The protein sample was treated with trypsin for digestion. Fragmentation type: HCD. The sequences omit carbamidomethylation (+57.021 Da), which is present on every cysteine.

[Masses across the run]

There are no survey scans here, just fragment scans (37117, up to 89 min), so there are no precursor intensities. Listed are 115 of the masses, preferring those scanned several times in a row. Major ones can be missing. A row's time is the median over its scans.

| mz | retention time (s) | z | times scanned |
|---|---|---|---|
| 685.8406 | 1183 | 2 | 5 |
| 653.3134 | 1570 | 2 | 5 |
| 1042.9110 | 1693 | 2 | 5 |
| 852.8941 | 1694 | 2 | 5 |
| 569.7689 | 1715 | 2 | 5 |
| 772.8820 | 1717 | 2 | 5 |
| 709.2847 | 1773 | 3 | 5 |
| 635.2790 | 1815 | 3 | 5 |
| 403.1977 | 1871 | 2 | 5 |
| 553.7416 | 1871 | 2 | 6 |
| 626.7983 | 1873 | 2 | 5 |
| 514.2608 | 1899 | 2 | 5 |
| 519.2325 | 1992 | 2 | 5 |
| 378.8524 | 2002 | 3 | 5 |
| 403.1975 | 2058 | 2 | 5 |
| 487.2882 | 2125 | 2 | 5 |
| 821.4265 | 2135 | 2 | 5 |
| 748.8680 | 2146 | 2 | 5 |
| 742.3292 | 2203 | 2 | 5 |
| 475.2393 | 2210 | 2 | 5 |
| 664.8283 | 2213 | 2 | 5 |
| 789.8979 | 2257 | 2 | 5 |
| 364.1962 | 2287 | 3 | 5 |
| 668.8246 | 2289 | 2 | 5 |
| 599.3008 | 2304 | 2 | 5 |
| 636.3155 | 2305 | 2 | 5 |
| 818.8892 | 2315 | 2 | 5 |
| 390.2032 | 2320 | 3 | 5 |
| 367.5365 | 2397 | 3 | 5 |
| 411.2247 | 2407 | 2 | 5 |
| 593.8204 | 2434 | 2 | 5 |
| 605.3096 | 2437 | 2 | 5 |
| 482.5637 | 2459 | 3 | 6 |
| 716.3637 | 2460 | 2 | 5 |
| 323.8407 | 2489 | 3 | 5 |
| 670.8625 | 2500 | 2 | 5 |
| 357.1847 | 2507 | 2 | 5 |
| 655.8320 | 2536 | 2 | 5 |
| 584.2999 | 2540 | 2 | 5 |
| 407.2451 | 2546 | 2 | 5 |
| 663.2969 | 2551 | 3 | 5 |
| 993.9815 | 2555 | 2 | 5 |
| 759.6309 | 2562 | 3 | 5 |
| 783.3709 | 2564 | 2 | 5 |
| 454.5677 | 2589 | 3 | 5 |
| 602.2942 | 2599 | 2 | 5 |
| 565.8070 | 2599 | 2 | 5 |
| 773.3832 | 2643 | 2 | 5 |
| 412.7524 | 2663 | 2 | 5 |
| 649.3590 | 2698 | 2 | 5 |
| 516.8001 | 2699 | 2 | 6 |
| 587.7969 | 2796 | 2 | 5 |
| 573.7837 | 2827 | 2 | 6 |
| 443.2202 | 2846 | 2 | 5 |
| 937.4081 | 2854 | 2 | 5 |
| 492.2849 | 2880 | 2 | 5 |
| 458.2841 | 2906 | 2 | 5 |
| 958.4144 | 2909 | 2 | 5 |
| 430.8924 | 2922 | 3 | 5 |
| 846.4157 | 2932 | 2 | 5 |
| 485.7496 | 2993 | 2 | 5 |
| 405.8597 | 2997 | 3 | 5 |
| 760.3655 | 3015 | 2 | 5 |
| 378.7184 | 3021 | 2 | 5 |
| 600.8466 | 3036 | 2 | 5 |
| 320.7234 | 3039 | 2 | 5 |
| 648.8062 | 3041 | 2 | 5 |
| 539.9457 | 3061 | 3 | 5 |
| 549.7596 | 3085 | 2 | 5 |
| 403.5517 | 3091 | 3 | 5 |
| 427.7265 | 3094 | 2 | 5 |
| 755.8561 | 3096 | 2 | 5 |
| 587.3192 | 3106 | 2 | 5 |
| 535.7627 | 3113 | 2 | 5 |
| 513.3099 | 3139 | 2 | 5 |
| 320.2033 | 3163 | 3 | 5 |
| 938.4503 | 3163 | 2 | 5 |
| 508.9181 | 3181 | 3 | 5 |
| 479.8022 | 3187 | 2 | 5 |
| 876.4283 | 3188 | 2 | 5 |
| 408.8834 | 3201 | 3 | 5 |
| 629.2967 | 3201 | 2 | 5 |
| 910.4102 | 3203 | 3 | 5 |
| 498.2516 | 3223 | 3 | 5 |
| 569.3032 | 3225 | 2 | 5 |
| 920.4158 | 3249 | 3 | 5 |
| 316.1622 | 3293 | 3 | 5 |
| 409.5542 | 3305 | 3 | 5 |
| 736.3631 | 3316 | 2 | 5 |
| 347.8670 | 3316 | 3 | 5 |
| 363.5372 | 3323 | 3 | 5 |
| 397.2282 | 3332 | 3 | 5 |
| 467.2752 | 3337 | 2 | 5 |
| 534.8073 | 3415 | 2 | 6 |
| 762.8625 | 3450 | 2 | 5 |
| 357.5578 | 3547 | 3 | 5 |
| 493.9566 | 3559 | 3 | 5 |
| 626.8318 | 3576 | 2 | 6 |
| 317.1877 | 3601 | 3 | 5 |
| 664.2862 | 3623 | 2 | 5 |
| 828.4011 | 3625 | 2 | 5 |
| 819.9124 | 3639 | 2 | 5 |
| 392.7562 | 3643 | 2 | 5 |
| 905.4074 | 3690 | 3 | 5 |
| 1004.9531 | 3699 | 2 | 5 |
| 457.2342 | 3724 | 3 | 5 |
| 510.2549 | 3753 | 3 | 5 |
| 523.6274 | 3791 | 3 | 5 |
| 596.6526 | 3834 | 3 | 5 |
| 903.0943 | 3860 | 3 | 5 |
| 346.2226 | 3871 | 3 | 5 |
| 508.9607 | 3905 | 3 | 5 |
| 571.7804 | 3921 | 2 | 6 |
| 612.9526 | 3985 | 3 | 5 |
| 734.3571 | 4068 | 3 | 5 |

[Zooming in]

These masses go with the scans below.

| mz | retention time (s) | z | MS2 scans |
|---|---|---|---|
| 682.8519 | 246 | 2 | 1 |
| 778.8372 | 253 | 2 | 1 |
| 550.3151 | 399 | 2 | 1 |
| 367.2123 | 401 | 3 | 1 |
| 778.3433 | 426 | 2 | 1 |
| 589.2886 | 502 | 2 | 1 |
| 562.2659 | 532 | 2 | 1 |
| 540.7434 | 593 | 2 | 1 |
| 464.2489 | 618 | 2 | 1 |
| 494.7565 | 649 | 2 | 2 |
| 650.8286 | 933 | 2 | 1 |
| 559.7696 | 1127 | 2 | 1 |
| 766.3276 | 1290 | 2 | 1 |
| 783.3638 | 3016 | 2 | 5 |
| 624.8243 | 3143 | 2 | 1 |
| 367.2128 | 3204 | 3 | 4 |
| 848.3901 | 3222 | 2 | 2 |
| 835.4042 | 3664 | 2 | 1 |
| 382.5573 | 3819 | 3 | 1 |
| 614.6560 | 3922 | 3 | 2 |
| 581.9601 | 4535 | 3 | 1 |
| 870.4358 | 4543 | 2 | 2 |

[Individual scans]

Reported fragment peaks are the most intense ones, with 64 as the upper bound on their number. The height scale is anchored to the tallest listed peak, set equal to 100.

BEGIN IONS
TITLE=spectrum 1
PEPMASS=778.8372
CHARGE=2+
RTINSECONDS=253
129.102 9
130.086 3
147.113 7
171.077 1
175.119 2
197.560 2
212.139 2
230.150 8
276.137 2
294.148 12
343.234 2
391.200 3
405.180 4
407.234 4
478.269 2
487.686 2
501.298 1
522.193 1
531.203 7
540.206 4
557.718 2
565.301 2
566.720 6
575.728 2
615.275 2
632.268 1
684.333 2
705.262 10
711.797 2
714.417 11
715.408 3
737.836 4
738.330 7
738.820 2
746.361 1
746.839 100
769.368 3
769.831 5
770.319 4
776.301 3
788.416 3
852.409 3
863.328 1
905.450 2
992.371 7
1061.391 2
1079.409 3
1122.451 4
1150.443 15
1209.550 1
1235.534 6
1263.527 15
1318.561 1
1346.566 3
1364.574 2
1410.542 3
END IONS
Matched peaks: {"y1-H2O": 129.102, "y1-NH3": 130.086, "y1": 147.113, "y2-CH4SO": 230.150, "y2-H2O": 276.137, "y2": 294.148, "y3-CH4SO": 343.234, "y3": 407.234, "y4": 478.269, "b9-H2O^2": 487.686, "b10-H2O^2": 531.203, "b10^2": 540.206, "y5": 565.301, "b11-H2O^2": 566.720, "b11^2": 575.728, "b12^2": 632.268, "b6": 705.262, "precursor-CH4SO^2": 746.839, "precursor-H2O^2": 769.831, "precursor-NH3^2": 770.319, "b7": 776.301, "y8-CH4SO": 788.416, "y8": 852.409, "b8": 863.328, "b9": 992.371, "b10-H2O": 1061.391, "b10": 1079.409, "a11": 1122.451, "b11": 1150.443, "a12": 1235.534, "b12": 1263.527, "b13-CH4SO": 1346.566}
Match: RECSGDASESALM[Oxidation]K 99%

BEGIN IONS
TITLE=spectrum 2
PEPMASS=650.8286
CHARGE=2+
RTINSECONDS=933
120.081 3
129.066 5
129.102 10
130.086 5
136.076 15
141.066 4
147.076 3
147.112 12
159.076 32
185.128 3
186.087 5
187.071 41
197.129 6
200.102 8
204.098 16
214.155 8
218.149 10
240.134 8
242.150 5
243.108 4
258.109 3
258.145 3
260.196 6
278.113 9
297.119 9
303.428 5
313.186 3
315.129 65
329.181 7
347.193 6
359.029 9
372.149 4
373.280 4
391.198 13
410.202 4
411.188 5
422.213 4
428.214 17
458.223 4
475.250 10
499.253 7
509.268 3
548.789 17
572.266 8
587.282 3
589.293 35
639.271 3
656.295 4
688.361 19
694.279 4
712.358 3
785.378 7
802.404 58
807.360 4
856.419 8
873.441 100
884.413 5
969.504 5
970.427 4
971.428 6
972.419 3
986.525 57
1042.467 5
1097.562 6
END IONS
Matched peaks: {"y1-H2O": 129.102, "y1-NH3": 130.086, "y1": 147.112, "a2": 159.076, "internal LA": 185.128, "internal AN": 186.087, "b2": 187.071, "internal AQ": 200.102, "internal QL-CO": 214.155, "y2": 218.149, "internal QL": 242.150, "internal NQ": 243.108, "internal QE": 258.109, "b3-H2O": 297.119, "internal AQL": 313.186, "b3": 315.129, "y3-H2O": 329.181, "y3": 347.193, "internal NQE": 372.149, "b4-H2O": 410.202, "b4-NH3": 411.188, "b4": 428.214, "y4-NH3": 458.223, "y4": 475.250, "b5": 499.253, "y10-H2O^2": 548.789, "y5-NH3": 572.266, "y5": 589.293, "y6": 688.361, "b7": 712.358, "y7-NH3": 785.378, "y7": 802.404, "y8-NH3": 856.419, "y8": 873.441, "y9-NH3": 969.504, "y9": 986.525, "y10-NH3": 1097.562}
Match: DAQLANVNQEAK 99%

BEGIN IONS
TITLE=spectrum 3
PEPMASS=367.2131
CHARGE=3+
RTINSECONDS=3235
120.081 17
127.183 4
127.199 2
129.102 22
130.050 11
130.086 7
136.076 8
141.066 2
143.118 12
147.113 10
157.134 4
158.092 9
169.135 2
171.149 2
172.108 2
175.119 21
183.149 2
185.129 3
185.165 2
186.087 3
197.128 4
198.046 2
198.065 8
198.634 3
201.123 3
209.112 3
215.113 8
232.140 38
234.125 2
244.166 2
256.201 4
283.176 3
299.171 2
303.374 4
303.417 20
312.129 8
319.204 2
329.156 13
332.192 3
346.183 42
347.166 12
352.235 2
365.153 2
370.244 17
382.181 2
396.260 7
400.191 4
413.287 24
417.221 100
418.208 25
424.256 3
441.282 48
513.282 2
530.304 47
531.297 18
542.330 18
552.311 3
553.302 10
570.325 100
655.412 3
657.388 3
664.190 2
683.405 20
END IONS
Matched peaks: {"internal LA-CO": 157.134, "y1-NH3": 158.092, "y1": 175.119, "internal LA": 185.129, "internal NA": 186.087, "y4^2": 209.112, "y2-NH3": 215.113, "y2": 232.140, "b2": 256.201, "internal LNA": 299.171, "y3-NH3": 329.156, "y3": 346.183, "b3-H2O": 352.235, "b3": 370.244, "y4-NH3": 400.191, "a4": 413.287, "y4": 417.221, "b4-NH3": 424.256, "b4": 441.282, "y5-NH3": 513.282, "y5": 530.304, "a5": 542.330, "b5-H2O": 552.311, "b5-NH3": 553.302, "b5": 570.325, "a6": 655.412, "b6": 683.405}
Match: K[Methyl]LNAELANGR 45%; alternatively K[Methyl]LNAEIANGR 45%
The I/L forms fit the peaks equally well.

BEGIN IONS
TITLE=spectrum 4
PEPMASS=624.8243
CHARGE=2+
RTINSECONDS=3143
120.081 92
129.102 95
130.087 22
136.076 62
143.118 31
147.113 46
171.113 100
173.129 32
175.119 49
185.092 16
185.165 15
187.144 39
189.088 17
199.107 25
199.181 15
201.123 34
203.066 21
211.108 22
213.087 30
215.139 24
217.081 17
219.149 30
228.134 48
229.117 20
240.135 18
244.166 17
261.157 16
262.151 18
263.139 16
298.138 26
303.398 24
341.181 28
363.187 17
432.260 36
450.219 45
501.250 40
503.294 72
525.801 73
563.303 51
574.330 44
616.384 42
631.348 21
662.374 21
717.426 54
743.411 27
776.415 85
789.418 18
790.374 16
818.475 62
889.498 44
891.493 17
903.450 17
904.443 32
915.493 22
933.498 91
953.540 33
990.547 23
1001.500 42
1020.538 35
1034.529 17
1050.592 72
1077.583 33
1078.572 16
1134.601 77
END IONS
Matched peaks: {"y1": 175.119, "b2": 203.066, "y2": 262.151, "b3-H2O": 298.138, "y4": 432.260, "y5": 503.294, "y6": 616.384, "y7": 717.426, "y8": 818.475, "y9-H2O": 915.493, "y9": 933.498}
Match: DSLDTTLAGISR 99%

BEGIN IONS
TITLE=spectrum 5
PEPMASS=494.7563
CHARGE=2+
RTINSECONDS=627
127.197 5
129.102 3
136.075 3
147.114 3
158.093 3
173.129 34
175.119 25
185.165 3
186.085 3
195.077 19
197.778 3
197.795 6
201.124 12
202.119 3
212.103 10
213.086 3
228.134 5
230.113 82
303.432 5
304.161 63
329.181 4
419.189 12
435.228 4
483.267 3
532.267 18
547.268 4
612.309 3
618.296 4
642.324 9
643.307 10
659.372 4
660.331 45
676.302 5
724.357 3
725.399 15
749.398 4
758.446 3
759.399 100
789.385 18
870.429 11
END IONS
Matched peaks: {"y1-NH3": 158.093, "y1": 175.119, "a2": 202.119, "b2-H2O": 212.103, "b2-NH3": 213.086, "internal QV": 228.134, "b2": 230.113, "y2": 304.161, "b3": 329.181, "y3": 419.189, "y7-H2O^2": 435.228, "y4": 532.267, "y5-H2O": 642.324, "y5-NH3": 643.307, "y5": 660.331, "y6": 759.399, "y7-NH3": 870.429}
Match: TQVQLDER 99%

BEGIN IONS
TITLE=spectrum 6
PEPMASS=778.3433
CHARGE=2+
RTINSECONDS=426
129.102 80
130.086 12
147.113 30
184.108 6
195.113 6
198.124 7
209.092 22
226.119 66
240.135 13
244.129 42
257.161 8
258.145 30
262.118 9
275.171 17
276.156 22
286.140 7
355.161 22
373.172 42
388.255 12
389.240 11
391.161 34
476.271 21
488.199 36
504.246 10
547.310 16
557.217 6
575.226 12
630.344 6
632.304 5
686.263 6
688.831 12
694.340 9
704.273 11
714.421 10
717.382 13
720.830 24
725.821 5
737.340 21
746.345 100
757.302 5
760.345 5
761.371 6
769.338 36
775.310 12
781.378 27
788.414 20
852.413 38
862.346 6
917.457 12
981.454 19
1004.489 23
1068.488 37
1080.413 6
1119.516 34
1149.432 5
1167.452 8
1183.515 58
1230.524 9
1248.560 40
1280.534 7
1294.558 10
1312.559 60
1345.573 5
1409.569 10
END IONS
Matched peaks: {"y1-H2O": 129.102, "y1-NH3": 130.086, "y1": 147.113, "b2-H2O": 226.119, "b2": 244.129, "y2-H2O": 258.145, "y2": 276.156, "b3-H2O": 355.161, "b3": 373.172, "y3": 389.240, "y4": 476.271, "b4": 488.199, "y5": 547.310, "b5-H2O": 557.217, "b5": 575.226, "y6-CH4SO": 630.344, "b6-H2O": 686.263, "y13-CH4SO^2": 688.831, "y6": 694.340, "b6": 704.273, "y7-CH4SO": 717.382, "y13^2": 720.830, "precursor-CH4SO^2": 746.345, "b7-H2O": 757.302, "precursor-H2O^2": 769.338, "b7": 775.310, "y7": 781.378, "y8-CH4SO": 788.414, "y8": 852.413, "b8": 862.346, "y9-CH4SO": 917.457, "y9": 981.454, "y10-CH4SO": 1004.489, "y10": 1068.488, "b10": 1080.413, "y11-CH4SO": 1119.516, "b11-H2O": 1149.432, "b11": 1167.452, "y11": 1183.515, "y12-CH4SO": 1248.560, "b12": 1280.534, "y12-H2O": 1294.558, "y12": 1312.559, "b13-CH4SO": 1345.573, "b13": 1409.569}
Match: DKEDSEASM[Oxidation]ASLEK 99%

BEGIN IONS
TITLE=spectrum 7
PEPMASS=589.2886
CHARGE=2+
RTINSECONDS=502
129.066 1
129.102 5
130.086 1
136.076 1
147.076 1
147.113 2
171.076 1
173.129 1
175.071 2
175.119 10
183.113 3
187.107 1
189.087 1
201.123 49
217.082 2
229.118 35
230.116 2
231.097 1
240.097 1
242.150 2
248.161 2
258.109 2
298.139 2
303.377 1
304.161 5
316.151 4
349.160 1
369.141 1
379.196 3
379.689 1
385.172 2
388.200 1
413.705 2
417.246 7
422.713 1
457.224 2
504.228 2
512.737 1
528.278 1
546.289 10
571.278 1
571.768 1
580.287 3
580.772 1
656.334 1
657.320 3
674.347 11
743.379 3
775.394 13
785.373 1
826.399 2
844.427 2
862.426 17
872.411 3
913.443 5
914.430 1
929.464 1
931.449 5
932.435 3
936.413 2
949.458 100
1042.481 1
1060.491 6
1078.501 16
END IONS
Matched peaks: {"internal SS-CO": 147.076, "internal ST-H2O": 171.076, "internal SS": 175.071, "y1": 175.119, "internal ST": 189.087, "a2": 201.123, "internal ES": 217.082, "b2": 229.118, "internal QE-H2O": 240.097, "internal QE": 258.109, "b3-H2O": 298.139, "y2": 304.161, "b3": 316.151, "y6-H2O^2": 379.196, "y6-NH3^2": 379.689, "b4-H2O": 385.172, "y6^2": 388.200, "y3": 417.246, "y7-H2O^2": 422.713, "b5": 504.228, "y4-H2O": 528.278, "y4": 546.289, "precursor-H2O^2": 580.287, "precursor-NH3^2": 580.772, "y5-H2O": 656.334, "y5-NH3": 657.320, "y5": 674.347, "y6": 775.394, "y7": 862.426, "y8-H2O": 931.449, "y8-NH3": 932.435, "y8": 949.458, "y9-H2O": 1060.491, "y9": 1078.501}
Match: VESSTQELER 99%

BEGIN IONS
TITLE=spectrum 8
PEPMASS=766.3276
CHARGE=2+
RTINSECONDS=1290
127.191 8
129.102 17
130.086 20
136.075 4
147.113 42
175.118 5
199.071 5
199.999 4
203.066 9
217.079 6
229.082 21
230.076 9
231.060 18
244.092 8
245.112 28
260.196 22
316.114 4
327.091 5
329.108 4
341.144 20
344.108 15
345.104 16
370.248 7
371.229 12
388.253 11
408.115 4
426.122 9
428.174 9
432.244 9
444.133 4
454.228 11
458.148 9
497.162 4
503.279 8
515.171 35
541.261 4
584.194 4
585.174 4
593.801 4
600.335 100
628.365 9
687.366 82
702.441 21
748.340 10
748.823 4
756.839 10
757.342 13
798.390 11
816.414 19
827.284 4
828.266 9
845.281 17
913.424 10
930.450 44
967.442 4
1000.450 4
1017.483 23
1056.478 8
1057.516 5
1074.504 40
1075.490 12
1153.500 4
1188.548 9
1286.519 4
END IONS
Matched peaks: {"y1-H2O": 129.102, "y1-NH3": 130.086, "y1": 147.113, "internal ES-H2O": 199.071, "internal DD-CO": 203.066, "internal ES": 217.079, "b2": 229.082, "internal DN": 230.076, "internal DD": 231.060, "internal NE": 244.092, "y2": 260.196, "a3": 316.114, "internal PDQ": 341.144, "b3": 344.108, "internal DDN": 345.104, "y3-NH3": 371.229, "y3": 388.253, "internal NESP": 428.174, "internal PDQI": 454.228, "b4": 458.148, "b5-H2O": 497.162, "y4": 503.279, "b5": 515.171, "b6-H2O": 584.194, "b6-NH3": 585.174, "y5": 600.335, "y6": 687.366, "y7-H2O": 798.390, "y7": 816.414, "b8-H2O": 827.284, "b8-NH3": 828.266, "b8": 845.281, "y8-NH3": 913.424, "y8": 930.450, "y9-NH3": 1000.450, "y9": 1017.483, "y10": 1074.504, "y11": 1188.548}
Match: [Acetyl]-ADDNGSNESPDQIK 99%

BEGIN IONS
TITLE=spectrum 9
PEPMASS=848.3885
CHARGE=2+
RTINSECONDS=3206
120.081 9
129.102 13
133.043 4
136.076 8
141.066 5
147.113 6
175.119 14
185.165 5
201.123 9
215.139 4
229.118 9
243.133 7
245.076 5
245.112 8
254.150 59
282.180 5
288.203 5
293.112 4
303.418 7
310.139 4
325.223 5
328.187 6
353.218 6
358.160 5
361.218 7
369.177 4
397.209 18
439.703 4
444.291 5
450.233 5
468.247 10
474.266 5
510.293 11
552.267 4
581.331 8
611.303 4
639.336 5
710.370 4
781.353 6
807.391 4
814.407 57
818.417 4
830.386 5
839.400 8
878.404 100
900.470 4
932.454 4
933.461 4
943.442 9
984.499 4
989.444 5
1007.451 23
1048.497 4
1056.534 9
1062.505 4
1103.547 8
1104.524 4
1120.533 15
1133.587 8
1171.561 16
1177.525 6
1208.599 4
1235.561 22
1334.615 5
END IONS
Matched peaks: -
Match: none found

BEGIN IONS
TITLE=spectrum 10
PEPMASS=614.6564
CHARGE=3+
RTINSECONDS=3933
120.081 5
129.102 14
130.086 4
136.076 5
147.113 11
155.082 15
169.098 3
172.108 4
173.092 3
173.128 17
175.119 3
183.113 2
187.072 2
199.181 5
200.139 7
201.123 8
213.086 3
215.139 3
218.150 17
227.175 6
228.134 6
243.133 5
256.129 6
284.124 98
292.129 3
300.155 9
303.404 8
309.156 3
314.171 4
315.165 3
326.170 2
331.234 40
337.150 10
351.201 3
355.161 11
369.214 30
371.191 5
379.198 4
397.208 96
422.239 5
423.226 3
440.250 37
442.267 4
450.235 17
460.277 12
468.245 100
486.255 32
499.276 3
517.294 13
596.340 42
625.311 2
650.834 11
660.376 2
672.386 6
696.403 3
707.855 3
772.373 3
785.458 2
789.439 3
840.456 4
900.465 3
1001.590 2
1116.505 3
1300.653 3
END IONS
Matched peaks: {"y1-H2O": 129.102, "y1-NH3": 130.086, "y1": 147.113, "a2": 173.128, "b2-H2O": 183.113, "b2": 201.123, "b3": 315.165, "y11^2": 650.834, "y12^2": 707.855, "y11": 1300.653}
Match: SLNLNPDDEDIVKIEK 90%

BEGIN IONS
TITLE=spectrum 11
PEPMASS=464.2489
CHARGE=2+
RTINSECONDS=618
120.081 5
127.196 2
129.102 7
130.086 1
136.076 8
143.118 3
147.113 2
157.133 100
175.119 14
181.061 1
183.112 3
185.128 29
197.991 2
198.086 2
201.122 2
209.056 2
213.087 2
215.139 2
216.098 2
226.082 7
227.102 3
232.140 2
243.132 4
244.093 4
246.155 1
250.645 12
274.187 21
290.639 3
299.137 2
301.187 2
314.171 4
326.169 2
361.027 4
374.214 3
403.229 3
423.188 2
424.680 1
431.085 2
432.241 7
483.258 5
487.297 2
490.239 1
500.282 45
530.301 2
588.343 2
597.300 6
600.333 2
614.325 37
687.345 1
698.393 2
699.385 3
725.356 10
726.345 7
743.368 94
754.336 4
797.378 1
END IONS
Matched peaks: {"a2": 157.133, "y1": 175.119, "b2": 185.128, "internal IE-CO": 215.139, "internal EN-CO": 216.098, "internal EN-H2O": 226.082, "internal PE": 227.102, "internal IE": 243.132, "internal EN": 244.093, "y4^2": 250.645, "y2": 274.187, "b3": 314.171, "internal PEV": 326.169, "y3": 403.229, "y4-NH3": 483.258, "y4": 500.282, "y5-NH3": 597.300, "y5": 614.325, "y6-H2O": 725.356, "y6-NH3": 726.345, "y6": 743.368}
Match: AIENPEVR 99%

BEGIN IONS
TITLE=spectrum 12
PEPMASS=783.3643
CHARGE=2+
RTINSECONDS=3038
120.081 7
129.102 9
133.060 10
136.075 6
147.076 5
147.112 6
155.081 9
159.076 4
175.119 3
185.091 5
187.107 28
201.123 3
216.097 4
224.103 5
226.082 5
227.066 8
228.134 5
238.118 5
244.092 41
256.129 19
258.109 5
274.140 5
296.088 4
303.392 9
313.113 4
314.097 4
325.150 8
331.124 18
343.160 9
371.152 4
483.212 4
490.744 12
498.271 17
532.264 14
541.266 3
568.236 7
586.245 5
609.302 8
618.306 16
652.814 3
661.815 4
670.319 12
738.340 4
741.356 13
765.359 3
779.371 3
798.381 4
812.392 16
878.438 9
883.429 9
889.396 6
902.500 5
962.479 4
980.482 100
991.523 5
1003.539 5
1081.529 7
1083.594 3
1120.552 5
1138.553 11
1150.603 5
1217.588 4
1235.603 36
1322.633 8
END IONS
Matched peaks: {"imm F": 120.081, "y1-H2O": 129.102, "y1": 147.112, "internal PG": 155.081, "internal GT": 159.076, "internal SP": 185.091, "a2": 216.097, "b2-H2O": 226.082, "b2-NH3": 227.066, "internal PGT-H2O": 238.118, "b2": 244.092, "internal PGT": 256.129, "b3-H2O": 313.113, "b3-NH3": 314.097, "b3": 331.124, "internal SPGT": 343.160, "y10^2": 490.744, "y4": 498.271, "y11-H2O^2": 532.264, "y11^2": 541.266, "b6-H2O": 568.236, "b6": 586.245, "y13-H2O^2": 609.302, "y13^2": 618.306, "y14-H2O^2": 652.814, "y14^2": 661.815, "y6": 670.319, "y7": 741.356, "y8": 812.392, "y9": 883.429, "y10-H2O": 962.479, "y10": 980.482, "y11": 1081.529, "y12": 1138.553, "y13-H2O": 1217.588, "y13": 1235.603, "y14": 1322.633}
Match: DQSPGTPAAAGDFGFK 99%

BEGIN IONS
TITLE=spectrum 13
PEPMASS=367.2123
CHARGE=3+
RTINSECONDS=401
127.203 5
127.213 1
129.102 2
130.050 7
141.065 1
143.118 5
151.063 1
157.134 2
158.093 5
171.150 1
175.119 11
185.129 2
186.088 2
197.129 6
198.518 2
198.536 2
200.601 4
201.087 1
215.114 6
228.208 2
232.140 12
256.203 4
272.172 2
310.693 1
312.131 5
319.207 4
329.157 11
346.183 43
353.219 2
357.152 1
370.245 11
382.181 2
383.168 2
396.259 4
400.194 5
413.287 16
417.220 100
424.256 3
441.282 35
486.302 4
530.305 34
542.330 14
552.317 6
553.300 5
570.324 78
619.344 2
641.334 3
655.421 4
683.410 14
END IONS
Matched peaks: {"internal LA-CO": 157.134, "y1-NH3": 158.093, "y1": 175.119, "internal LA": 185.129, "internal NA": 186.088, "y4-NH3^2": 200.601, "internal AE": 201.087, "y2-NH3": 215.114, "a2": 228.208, "y2": 232.140, "b2": 256.203, "y3-NH3": 329.157, "y3": 346.183, "b3-NH3": 353.219, "b3": 370.245, "y4-NH3": 400.194, "a4": 413.287, "y4": 417.220, "b4-NH3": 424.256, "b4": 441.282, "y5": 530.305, "a5": 542.330, "b5-H2O": 552.317, "b5-NH3": 553.300, "b5": 570.324, "y6-H2O": 641.334, "b6": 683.410}
Match: K[Methyl]LNAELANGR 45%; alternatively K[Methyl]LNAEIANGR 45%
The I/L forms fit the peaks equally well.

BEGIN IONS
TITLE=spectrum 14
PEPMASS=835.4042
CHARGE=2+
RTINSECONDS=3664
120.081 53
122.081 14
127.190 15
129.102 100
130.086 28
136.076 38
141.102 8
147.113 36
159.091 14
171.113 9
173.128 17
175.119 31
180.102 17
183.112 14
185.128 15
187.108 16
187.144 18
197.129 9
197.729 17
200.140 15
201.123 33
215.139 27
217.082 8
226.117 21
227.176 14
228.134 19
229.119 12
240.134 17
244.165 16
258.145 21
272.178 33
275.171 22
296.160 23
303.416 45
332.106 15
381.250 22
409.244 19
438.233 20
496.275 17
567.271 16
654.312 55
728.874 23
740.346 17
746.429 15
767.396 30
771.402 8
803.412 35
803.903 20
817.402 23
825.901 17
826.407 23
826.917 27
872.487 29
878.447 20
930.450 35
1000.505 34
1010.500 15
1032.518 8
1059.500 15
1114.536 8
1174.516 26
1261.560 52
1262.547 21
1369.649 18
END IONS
Matched peaks: {"y1-H2O": 129.102, "y1-NH3": 130.086, "imm Y": 136.076, "y1": 147.113, "a2": 197.129, "y2-NH3": 258.145, "y2": 275.171, "b3": 296.160, "internal SDE": 332.106, "a4": 381.250, "b4": 409.244, "y3": 438.233, "b5": 496.275, "y4": 567.271, "y5": 654.312, "b7": 740.346, "y6": 767.396, "precursor-H2O^2": 826.407, "y7": 930.450, "y8": 1059.500, "y9": 1174.516, "y10": 1261.560}
Match: [Gln->pyro-Glu]-QLALSDEYISEYQK 99%

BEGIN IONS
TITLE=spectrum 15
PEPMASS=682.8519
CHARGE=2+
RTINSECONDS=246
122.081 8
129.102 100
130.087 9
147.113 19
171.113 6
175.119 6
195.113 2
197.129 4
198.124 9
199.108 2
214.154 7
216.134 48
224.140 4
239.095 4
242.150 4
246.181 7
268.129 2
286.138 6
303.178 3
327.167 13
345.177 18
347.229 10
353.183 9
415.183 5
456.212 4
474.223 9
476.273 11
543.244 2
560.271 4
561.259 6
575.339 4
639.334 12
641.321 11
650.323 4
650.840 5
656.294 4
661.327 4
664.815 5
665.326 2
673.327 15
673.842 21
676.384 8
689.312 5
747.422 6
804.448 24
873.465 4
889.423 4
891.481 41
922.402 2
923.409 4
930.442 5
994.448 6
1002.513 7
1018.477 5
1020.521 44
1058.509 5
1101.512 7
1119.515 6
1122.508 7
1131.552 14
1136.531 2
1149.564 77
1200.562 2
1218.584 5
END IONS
Matched peaks: {"y1-H2O": 129.102, "y1-NH3": 130.087, "y1": 147.113, "b2-H2O": 198.124, "b2-NH3": 199.108, "b2": 216.134, "y2": 246.181, "b3-H2O": 327.167, "b3": 345.177, "y3": 347.229, "b4-H2O": 456.212, "b4": 474.223, "y4": 476.273, "b5-H2O": 543.244, "b5": 561.259, "y5": 575.339, "y12^2": 639.334, "precursor-H2O^2": 673.842, "y6": 676.384, "b7": 689.312, "y7": 747.422, "y8": 804.448, "y9-H2O": 873.465, "b9": 889.423, "y9": 891.481, "y10-H2O": 1002.513, "b10": 1018.477, "y10": 1020.521, "b11-H2O": 1101.512, "b11": 1119.515, "y11-H2O": 1131.552, "y11": 1149.564, "b12-H2O": 1200.562, "b12": 1218.584}
Match: SKEESGATVETVK 99%

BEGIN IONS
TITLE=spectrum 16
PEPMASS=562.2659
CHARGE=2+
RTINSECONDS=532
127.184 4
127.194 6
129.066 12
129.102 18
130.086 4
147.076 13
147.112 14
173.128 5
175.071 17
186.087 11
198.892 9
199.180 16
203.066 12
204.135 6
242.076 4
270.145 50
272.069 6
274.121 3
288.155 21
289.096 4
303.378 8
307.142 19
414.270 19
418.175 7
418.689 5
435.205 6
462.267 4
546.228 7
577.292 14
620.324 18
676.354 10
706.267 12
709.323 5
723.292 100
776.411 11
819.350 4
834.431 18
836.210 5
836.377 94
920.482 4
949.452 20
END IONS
Matched peaks: {"y1-H2O": 129.102, "y1-NH3": 130.086, "a2": 147.076, "y1": 147.112, "b2": 175.071, "b3-H2O": 270.145, "internal IC": 274.121, "b3": 288.155, "internal CQ": 289.096, "y2": 307.142, "y3-NH3": 418.175, "y6^2": 418.689, "y3": 435.205, "y4-NH3": 546.228, "y5-NH3": 706.267, "y5": 723.292, "y6-NH3": 819.350, "y6": 836.377, "y7": 949.452}
Match: SSIICQQCK 99%

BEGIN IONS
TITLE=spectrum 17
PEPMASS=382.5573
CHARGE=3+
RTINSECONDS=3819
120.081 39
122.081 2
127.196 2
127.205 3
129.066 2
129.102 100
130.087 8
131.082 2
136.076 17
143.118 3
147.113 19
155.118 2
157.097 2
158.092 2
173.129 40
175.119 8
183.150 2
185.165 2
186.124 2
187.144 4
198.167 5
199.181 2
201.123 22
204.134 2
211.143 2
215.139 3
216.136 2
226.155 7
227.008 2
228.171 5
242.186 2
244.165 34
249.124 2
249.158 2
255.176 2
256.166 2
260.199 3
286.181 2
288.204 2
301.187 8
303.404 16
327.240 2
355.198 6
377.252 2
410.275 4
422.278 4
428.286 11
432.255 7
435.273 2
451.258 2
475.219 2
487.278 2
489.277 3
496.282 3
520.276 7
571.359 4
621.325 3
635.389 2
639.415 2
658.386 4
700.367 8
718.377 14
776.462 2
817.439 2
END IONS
Matched peaks: {"imm F": 120.081, "y1-H2O": 129.102, "y1-NH3": 130.087, "y1": 147.113, "a2": 173.129, "b2": 201.123, "y2-H2O": 226.155, "internal VK": 228.171, "y2": 244.165, "internal TF": 249.124, "internal VKV": 327.240, "y3-H2O": 355.198, "b4-H2O": 410.275, "b4": 428.286, "internal PTFE": 475.219, "y4": 520.276, "y5": 621.325, "y6-H2O": 700.367, "y6": 718.377, "y7": 817.439}
Match: TVKVPTFEPK 99%

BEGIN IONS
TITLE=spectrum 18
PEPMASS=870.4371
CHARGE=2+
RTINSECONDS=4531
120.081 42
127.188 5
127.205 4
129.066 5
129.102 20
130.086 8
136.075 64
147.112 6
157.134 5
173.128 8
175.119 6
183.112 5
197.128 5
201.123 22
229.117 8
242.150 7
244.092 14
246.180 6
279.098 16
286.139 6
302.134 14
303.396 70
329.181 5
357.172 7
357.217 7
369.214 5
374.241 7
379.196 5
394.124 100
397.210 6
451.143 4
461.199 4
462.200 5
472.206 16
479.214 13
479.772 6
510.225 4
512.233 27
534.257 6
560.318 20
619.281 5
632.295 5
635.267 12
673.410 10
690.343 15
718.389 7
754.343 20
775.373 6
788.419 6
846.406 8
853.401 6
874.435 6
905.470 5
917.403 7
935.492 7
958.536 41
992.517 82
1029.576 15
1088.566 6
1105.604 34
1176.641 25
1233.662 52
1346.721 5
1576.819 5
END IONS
Matched peaks: {"imm F": 120.081, "internal GA": 129.066, "y1-H2O": 129.102, "y1-NH3": 130.086, "imm Y": 136.075, "y1": 147.112, "internal DI-CO": 201.123, "internal DI": 229.117, "internal IGA": 242.150, "y2": 246.180, "b2": 279.098, "internal DIG": 286.139, "y3-NH3": 357.217, "y3": 374.241, "b3": 394.124, "y4": 560.318, "b6": 635.267, "y5": 673.410, "y6": 788.419, "y7": 935.492, "y8": 992.517, "y9-NH3": 1088.566, "y9": 1105.604, "y10": 1176.641, "y11": 1233.662, "y14": 1576.819}
Match: YDDIGAIGFDLWQVK 99%

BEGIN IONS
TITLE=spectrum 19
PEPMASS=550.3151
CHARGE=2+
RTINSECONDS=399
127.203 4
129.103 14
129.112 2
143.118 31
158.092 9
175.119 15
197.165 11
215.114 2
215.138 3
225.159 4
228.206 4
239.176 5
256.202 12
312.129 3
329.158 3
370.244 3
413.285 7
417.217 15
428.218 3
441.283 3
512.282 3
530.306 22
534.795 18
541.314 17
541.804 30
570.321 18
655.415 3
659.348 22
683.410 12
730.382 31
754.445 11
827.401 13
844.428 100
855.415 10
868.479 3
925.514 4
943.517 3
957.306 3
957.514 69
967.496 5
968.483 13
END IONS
Matched peaks: {"imm R": 129.112, "y1-NH3": 158.092, "y1": 175.119, "y2-NH3": 215.114, "a2": 228.206, "b2-NH3": 239.176, "b2": 256.202, "y3-NH3": 329.158, "b3": 370.244, "a4": 413.285, "y4": 417.217, "b4": 441.283, "y5": 530.306, "precursor-H2O^2": 541.314, "precursor-NH3^2": 541.804, "b5": 570.321, "a6": 655.415, "y6": 659.348, "b6": 683.410, "y7": 730.382, "b7": 754.445, "y8-NH3": 827.401, "y8": 844.428, "b8": 868.479, "b9": 925.514, "y9": 957.514}
Match: K[Methyl]LNAELANGR 45%; alternatively K[Methyl]LNAEIANGR 45%
The I/L forms fit the peaks equally well.

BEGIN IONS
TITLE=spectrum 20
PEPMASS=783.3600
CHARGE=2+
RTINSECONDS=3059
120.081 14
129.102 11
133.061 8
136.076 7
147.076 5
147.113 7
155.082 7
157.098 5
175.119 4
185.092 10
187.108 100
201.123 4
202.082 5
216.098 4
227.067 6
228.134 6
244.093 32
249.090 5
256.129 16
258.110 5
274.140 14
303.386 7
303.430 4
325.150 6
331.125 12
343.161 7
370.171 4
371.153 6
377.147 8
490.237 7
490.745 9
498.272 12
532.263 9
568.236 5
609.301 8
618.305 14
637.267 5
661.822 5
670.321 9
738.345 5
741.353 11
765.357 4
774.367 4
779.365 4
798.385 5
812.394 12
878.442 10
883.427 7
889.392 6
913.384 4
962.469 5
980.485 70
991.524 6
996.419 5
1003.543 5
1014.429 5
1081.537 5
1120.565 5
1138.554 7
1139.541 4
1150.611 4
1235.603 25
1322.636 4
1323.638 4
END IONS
Same precursor as scan 12 and at about the same time. Shared peaks include scan 12's y10, y10^2, y11, y12, y13, y13^2, y14 and y14^2.
Matched peaks: {"imm F": 120.081, "y1-H2O": 129.102, "y1": 147.113, "internal PG": 155.082, "internal SP-CO": 157.098, "internal SP": 185.092, "a2": 216.098, "b2-NH3": 227.067, "b2": 244.093, "internal PGT": 256.129, "b3": 331.125, "internal SPGT": 343.161, "internal QSPG": 370.171, "internal GDFG": 377.147, "y10^2": 490.745, "y4": 498.272, "y11-H2O^2": 532.263, "b6-H2O": 568.236, "y13-H2O^2": 609.301, "y13^2": 618.305, "y14^2": 661.822, "y6": 670.321, "y7": 741.353, "precursor-H2O^2": 774.367, "y8": 812.394, "y9": 883.427, "y10-H2O": 962.469, "y10": 980.485, "y11": 1081.537, "y12": 1138.554, "y13": 1235.603, "y14": 1322.636, "y14 isotope": 1323.638}
Match: DQSPGTPAAAGDFGFK 99%

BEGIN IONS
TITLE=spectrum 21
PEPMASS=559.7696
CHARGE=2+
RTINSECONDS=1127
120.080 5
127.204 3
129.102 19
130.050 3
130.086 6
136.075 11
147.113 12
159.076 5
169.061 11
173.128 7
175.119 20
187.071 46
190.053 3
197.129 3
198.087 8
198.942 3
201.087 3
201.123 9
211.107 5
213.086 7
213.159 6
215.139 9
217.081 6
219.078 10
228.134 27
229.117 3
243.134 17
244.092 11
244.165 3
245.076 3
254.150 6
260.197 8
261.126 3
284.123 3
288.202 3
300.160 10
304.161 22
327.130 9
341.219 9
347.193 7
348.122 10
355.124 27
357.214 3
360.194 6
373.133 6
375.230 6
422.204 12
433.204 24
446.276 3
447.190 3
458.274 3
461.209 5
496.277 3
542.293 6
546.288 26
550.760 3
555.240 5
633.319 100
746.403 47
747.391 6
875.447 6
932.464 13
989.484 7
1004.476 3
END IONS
Matched peaks: {"a2": 159.076, "b2-H2O": 169.061, "internal LS-CO": 173.128, "y1": 175.119, "b2": 187.071, "internal LS": 201.123, "internal EL-CO": 215.139, "internal EL": 243.134, "b3": 244.092, "y2": 304.161, "b4-H2O": 355.124, "b4": 373.133, "y3": 433.204, "y4": 546.288, "precursor-H2O^2": 550.760, "b6-H2O": 555.240, "y5": 633.319, "y6": 746.403, "y7": 875.447, "y8": 932.464, "y9": 989.484}
Match: EGGELSIEER 99%

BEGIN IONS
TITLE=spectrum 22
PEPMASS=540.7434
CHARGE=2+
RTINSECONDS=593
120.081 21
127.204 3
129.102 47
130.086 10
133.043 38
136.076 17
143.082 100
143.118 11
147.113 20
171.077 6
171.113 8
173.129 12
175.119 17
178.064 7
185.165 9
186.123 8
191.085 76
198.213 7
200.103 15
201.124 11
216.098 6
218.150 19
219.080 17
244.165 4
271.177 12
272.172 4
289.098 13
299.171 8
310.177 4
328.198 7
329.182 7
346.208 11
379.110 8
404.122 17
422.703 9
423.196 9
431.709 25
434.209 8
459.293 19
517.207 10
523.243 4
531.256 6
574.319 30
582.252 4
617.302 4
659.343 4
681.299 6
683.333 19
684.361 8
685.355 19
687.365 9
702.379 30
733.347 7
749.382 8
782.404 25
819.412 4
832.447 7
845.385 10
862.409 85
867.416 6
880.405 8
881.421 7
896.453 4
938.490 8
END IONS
Matched peaks: {"y1-H2O": 129.102, "y1-NH3": 130.086, "imm C(cam)": 133.043, "y1": 147.113, "a2": 191.085, "internal QA": 200.103, "y2-NH3": 201.124, "y2": 218.150, "b2": 219.080, "internal CQ": 289.098, "y3-H2O": 328.198, "y3-NH3": 329.182, "y3": 346.208, "b3": 379.110, "internal CQD": 404.122, "y7-H2O^2": 422.703, "y7-NH3^2": 423.196, "y7^2": 431.709, "y4": 459.293, "internal CQDL": 517.207, "y5": 574.319, "y6-NH3": 685.355, "y6": 702.379, "y7-NH3": 845.385, "y7": 862.409}
Match: SMCQDLQAK 99%

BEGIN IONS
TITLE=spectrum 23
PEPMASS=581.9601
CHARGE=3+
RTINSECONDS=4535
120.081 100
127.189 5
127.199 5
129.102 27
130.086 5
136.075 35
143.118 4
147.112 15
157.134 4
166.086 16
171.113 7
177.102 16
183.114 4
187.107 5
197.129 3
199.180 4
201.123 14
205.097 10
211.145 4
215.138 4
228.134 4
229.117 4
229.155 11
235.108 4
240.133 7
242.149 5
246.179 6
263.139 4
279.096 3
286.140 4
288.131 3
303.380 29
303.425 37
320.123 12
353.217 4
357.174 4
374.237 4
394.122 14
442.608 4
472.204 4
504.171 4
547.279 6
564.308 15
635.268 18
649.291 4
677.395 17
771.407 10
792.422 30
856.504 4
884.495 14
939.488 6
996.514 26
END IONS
Relative to scan 18, the neutral mass is about 4.00 Da heavier. Recurring here: scan 18's b2, b3, b6, y1, y2 and y3. Shifted by that mass: that scan's y4 to 564.308, y5 to 677.395, y6 to 792.422, y7 to 939.488, y8 to 996.514.
Matched peaks: {"imm F": 120.081, "y1-H2O": 129.102, "y1-NH3": 130.086, "imm Y": 136.075, "internal IG-CO": 143.118, "y1": 147.112, "internal IG": 171.113, "internal GF-CO": 177.102, "internal DI-CO": 201.123, "internal GF": 205.097, "internal QV": 228.134, "internal DI": 229.117, "y2-NH3": 229.155, "internal IGA": 242.149, "y2": 246.179, "b2": 279.096, "internal DIG": 286.140, "internal GFD": 320.123, "internal DIGA": 357.174, "y3": 374.237, "b3": 394.122, "y4-NH3": 547.279, "y4": 564.308, "b6": 635.268, "y5": 677.395, "y6": 792.422, "y7": 939.488, "y8": 996.514}
Match: YDDIGAIGFDLW[Trp->Kynurenin]QVK 90%

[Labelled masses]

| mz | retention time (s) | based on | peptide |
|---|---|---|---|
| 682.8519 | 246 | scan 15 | SKEESGATVETVK |
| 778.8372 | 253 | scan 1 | RECSGDASESALM[Oxidation]K |
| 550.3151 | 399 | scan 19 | K[Methyl]LNAELANGR (I or L uncertain) |
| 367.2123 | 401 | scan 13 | K[Methyl]LNAELANGR (I or L uncertain) |
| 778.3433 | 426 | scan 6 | DKEDSEASM[Oxidation]ASLEK |
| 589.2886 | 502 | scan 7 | VESSTQELER |
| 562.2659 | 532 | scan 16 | SSIICQQCK |
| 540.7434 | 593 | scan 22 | SMCQDLQAK |
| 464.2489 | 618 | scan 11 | AIENPEVR |
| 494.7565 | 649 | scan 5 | TQVQLDER |
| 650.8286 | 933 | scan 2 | DAQLANVNQEAK |
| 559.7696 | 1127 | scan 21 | EGGELSIEER |
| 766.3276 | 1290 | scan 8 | [Acetyl]-ADDNGSNESPDQIK |
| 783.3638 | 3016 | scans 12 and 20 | DQSPGTPAAAGDFGFK |
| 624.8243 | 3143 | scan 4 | DSLDTTLAGISR |
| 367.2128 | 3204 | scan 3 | K[Methyl]LNAELANGR (I or L uncertain) |
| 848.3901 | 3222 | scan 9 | unlabelled |
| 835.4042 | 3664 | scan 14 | [Gln->pyro-Glu]-QLALSDEYISEYQK |
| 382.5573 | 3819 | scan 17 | TVKVPTFEPK |
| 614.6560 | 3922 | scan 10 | SLNLNPDDEDIVKIEK |
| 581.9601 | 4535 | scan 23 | YDDIGAIGFDLW[Trp->Kynurenin]QVK |
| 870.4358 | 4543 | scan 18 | YDDIGAIGFDLWQVK |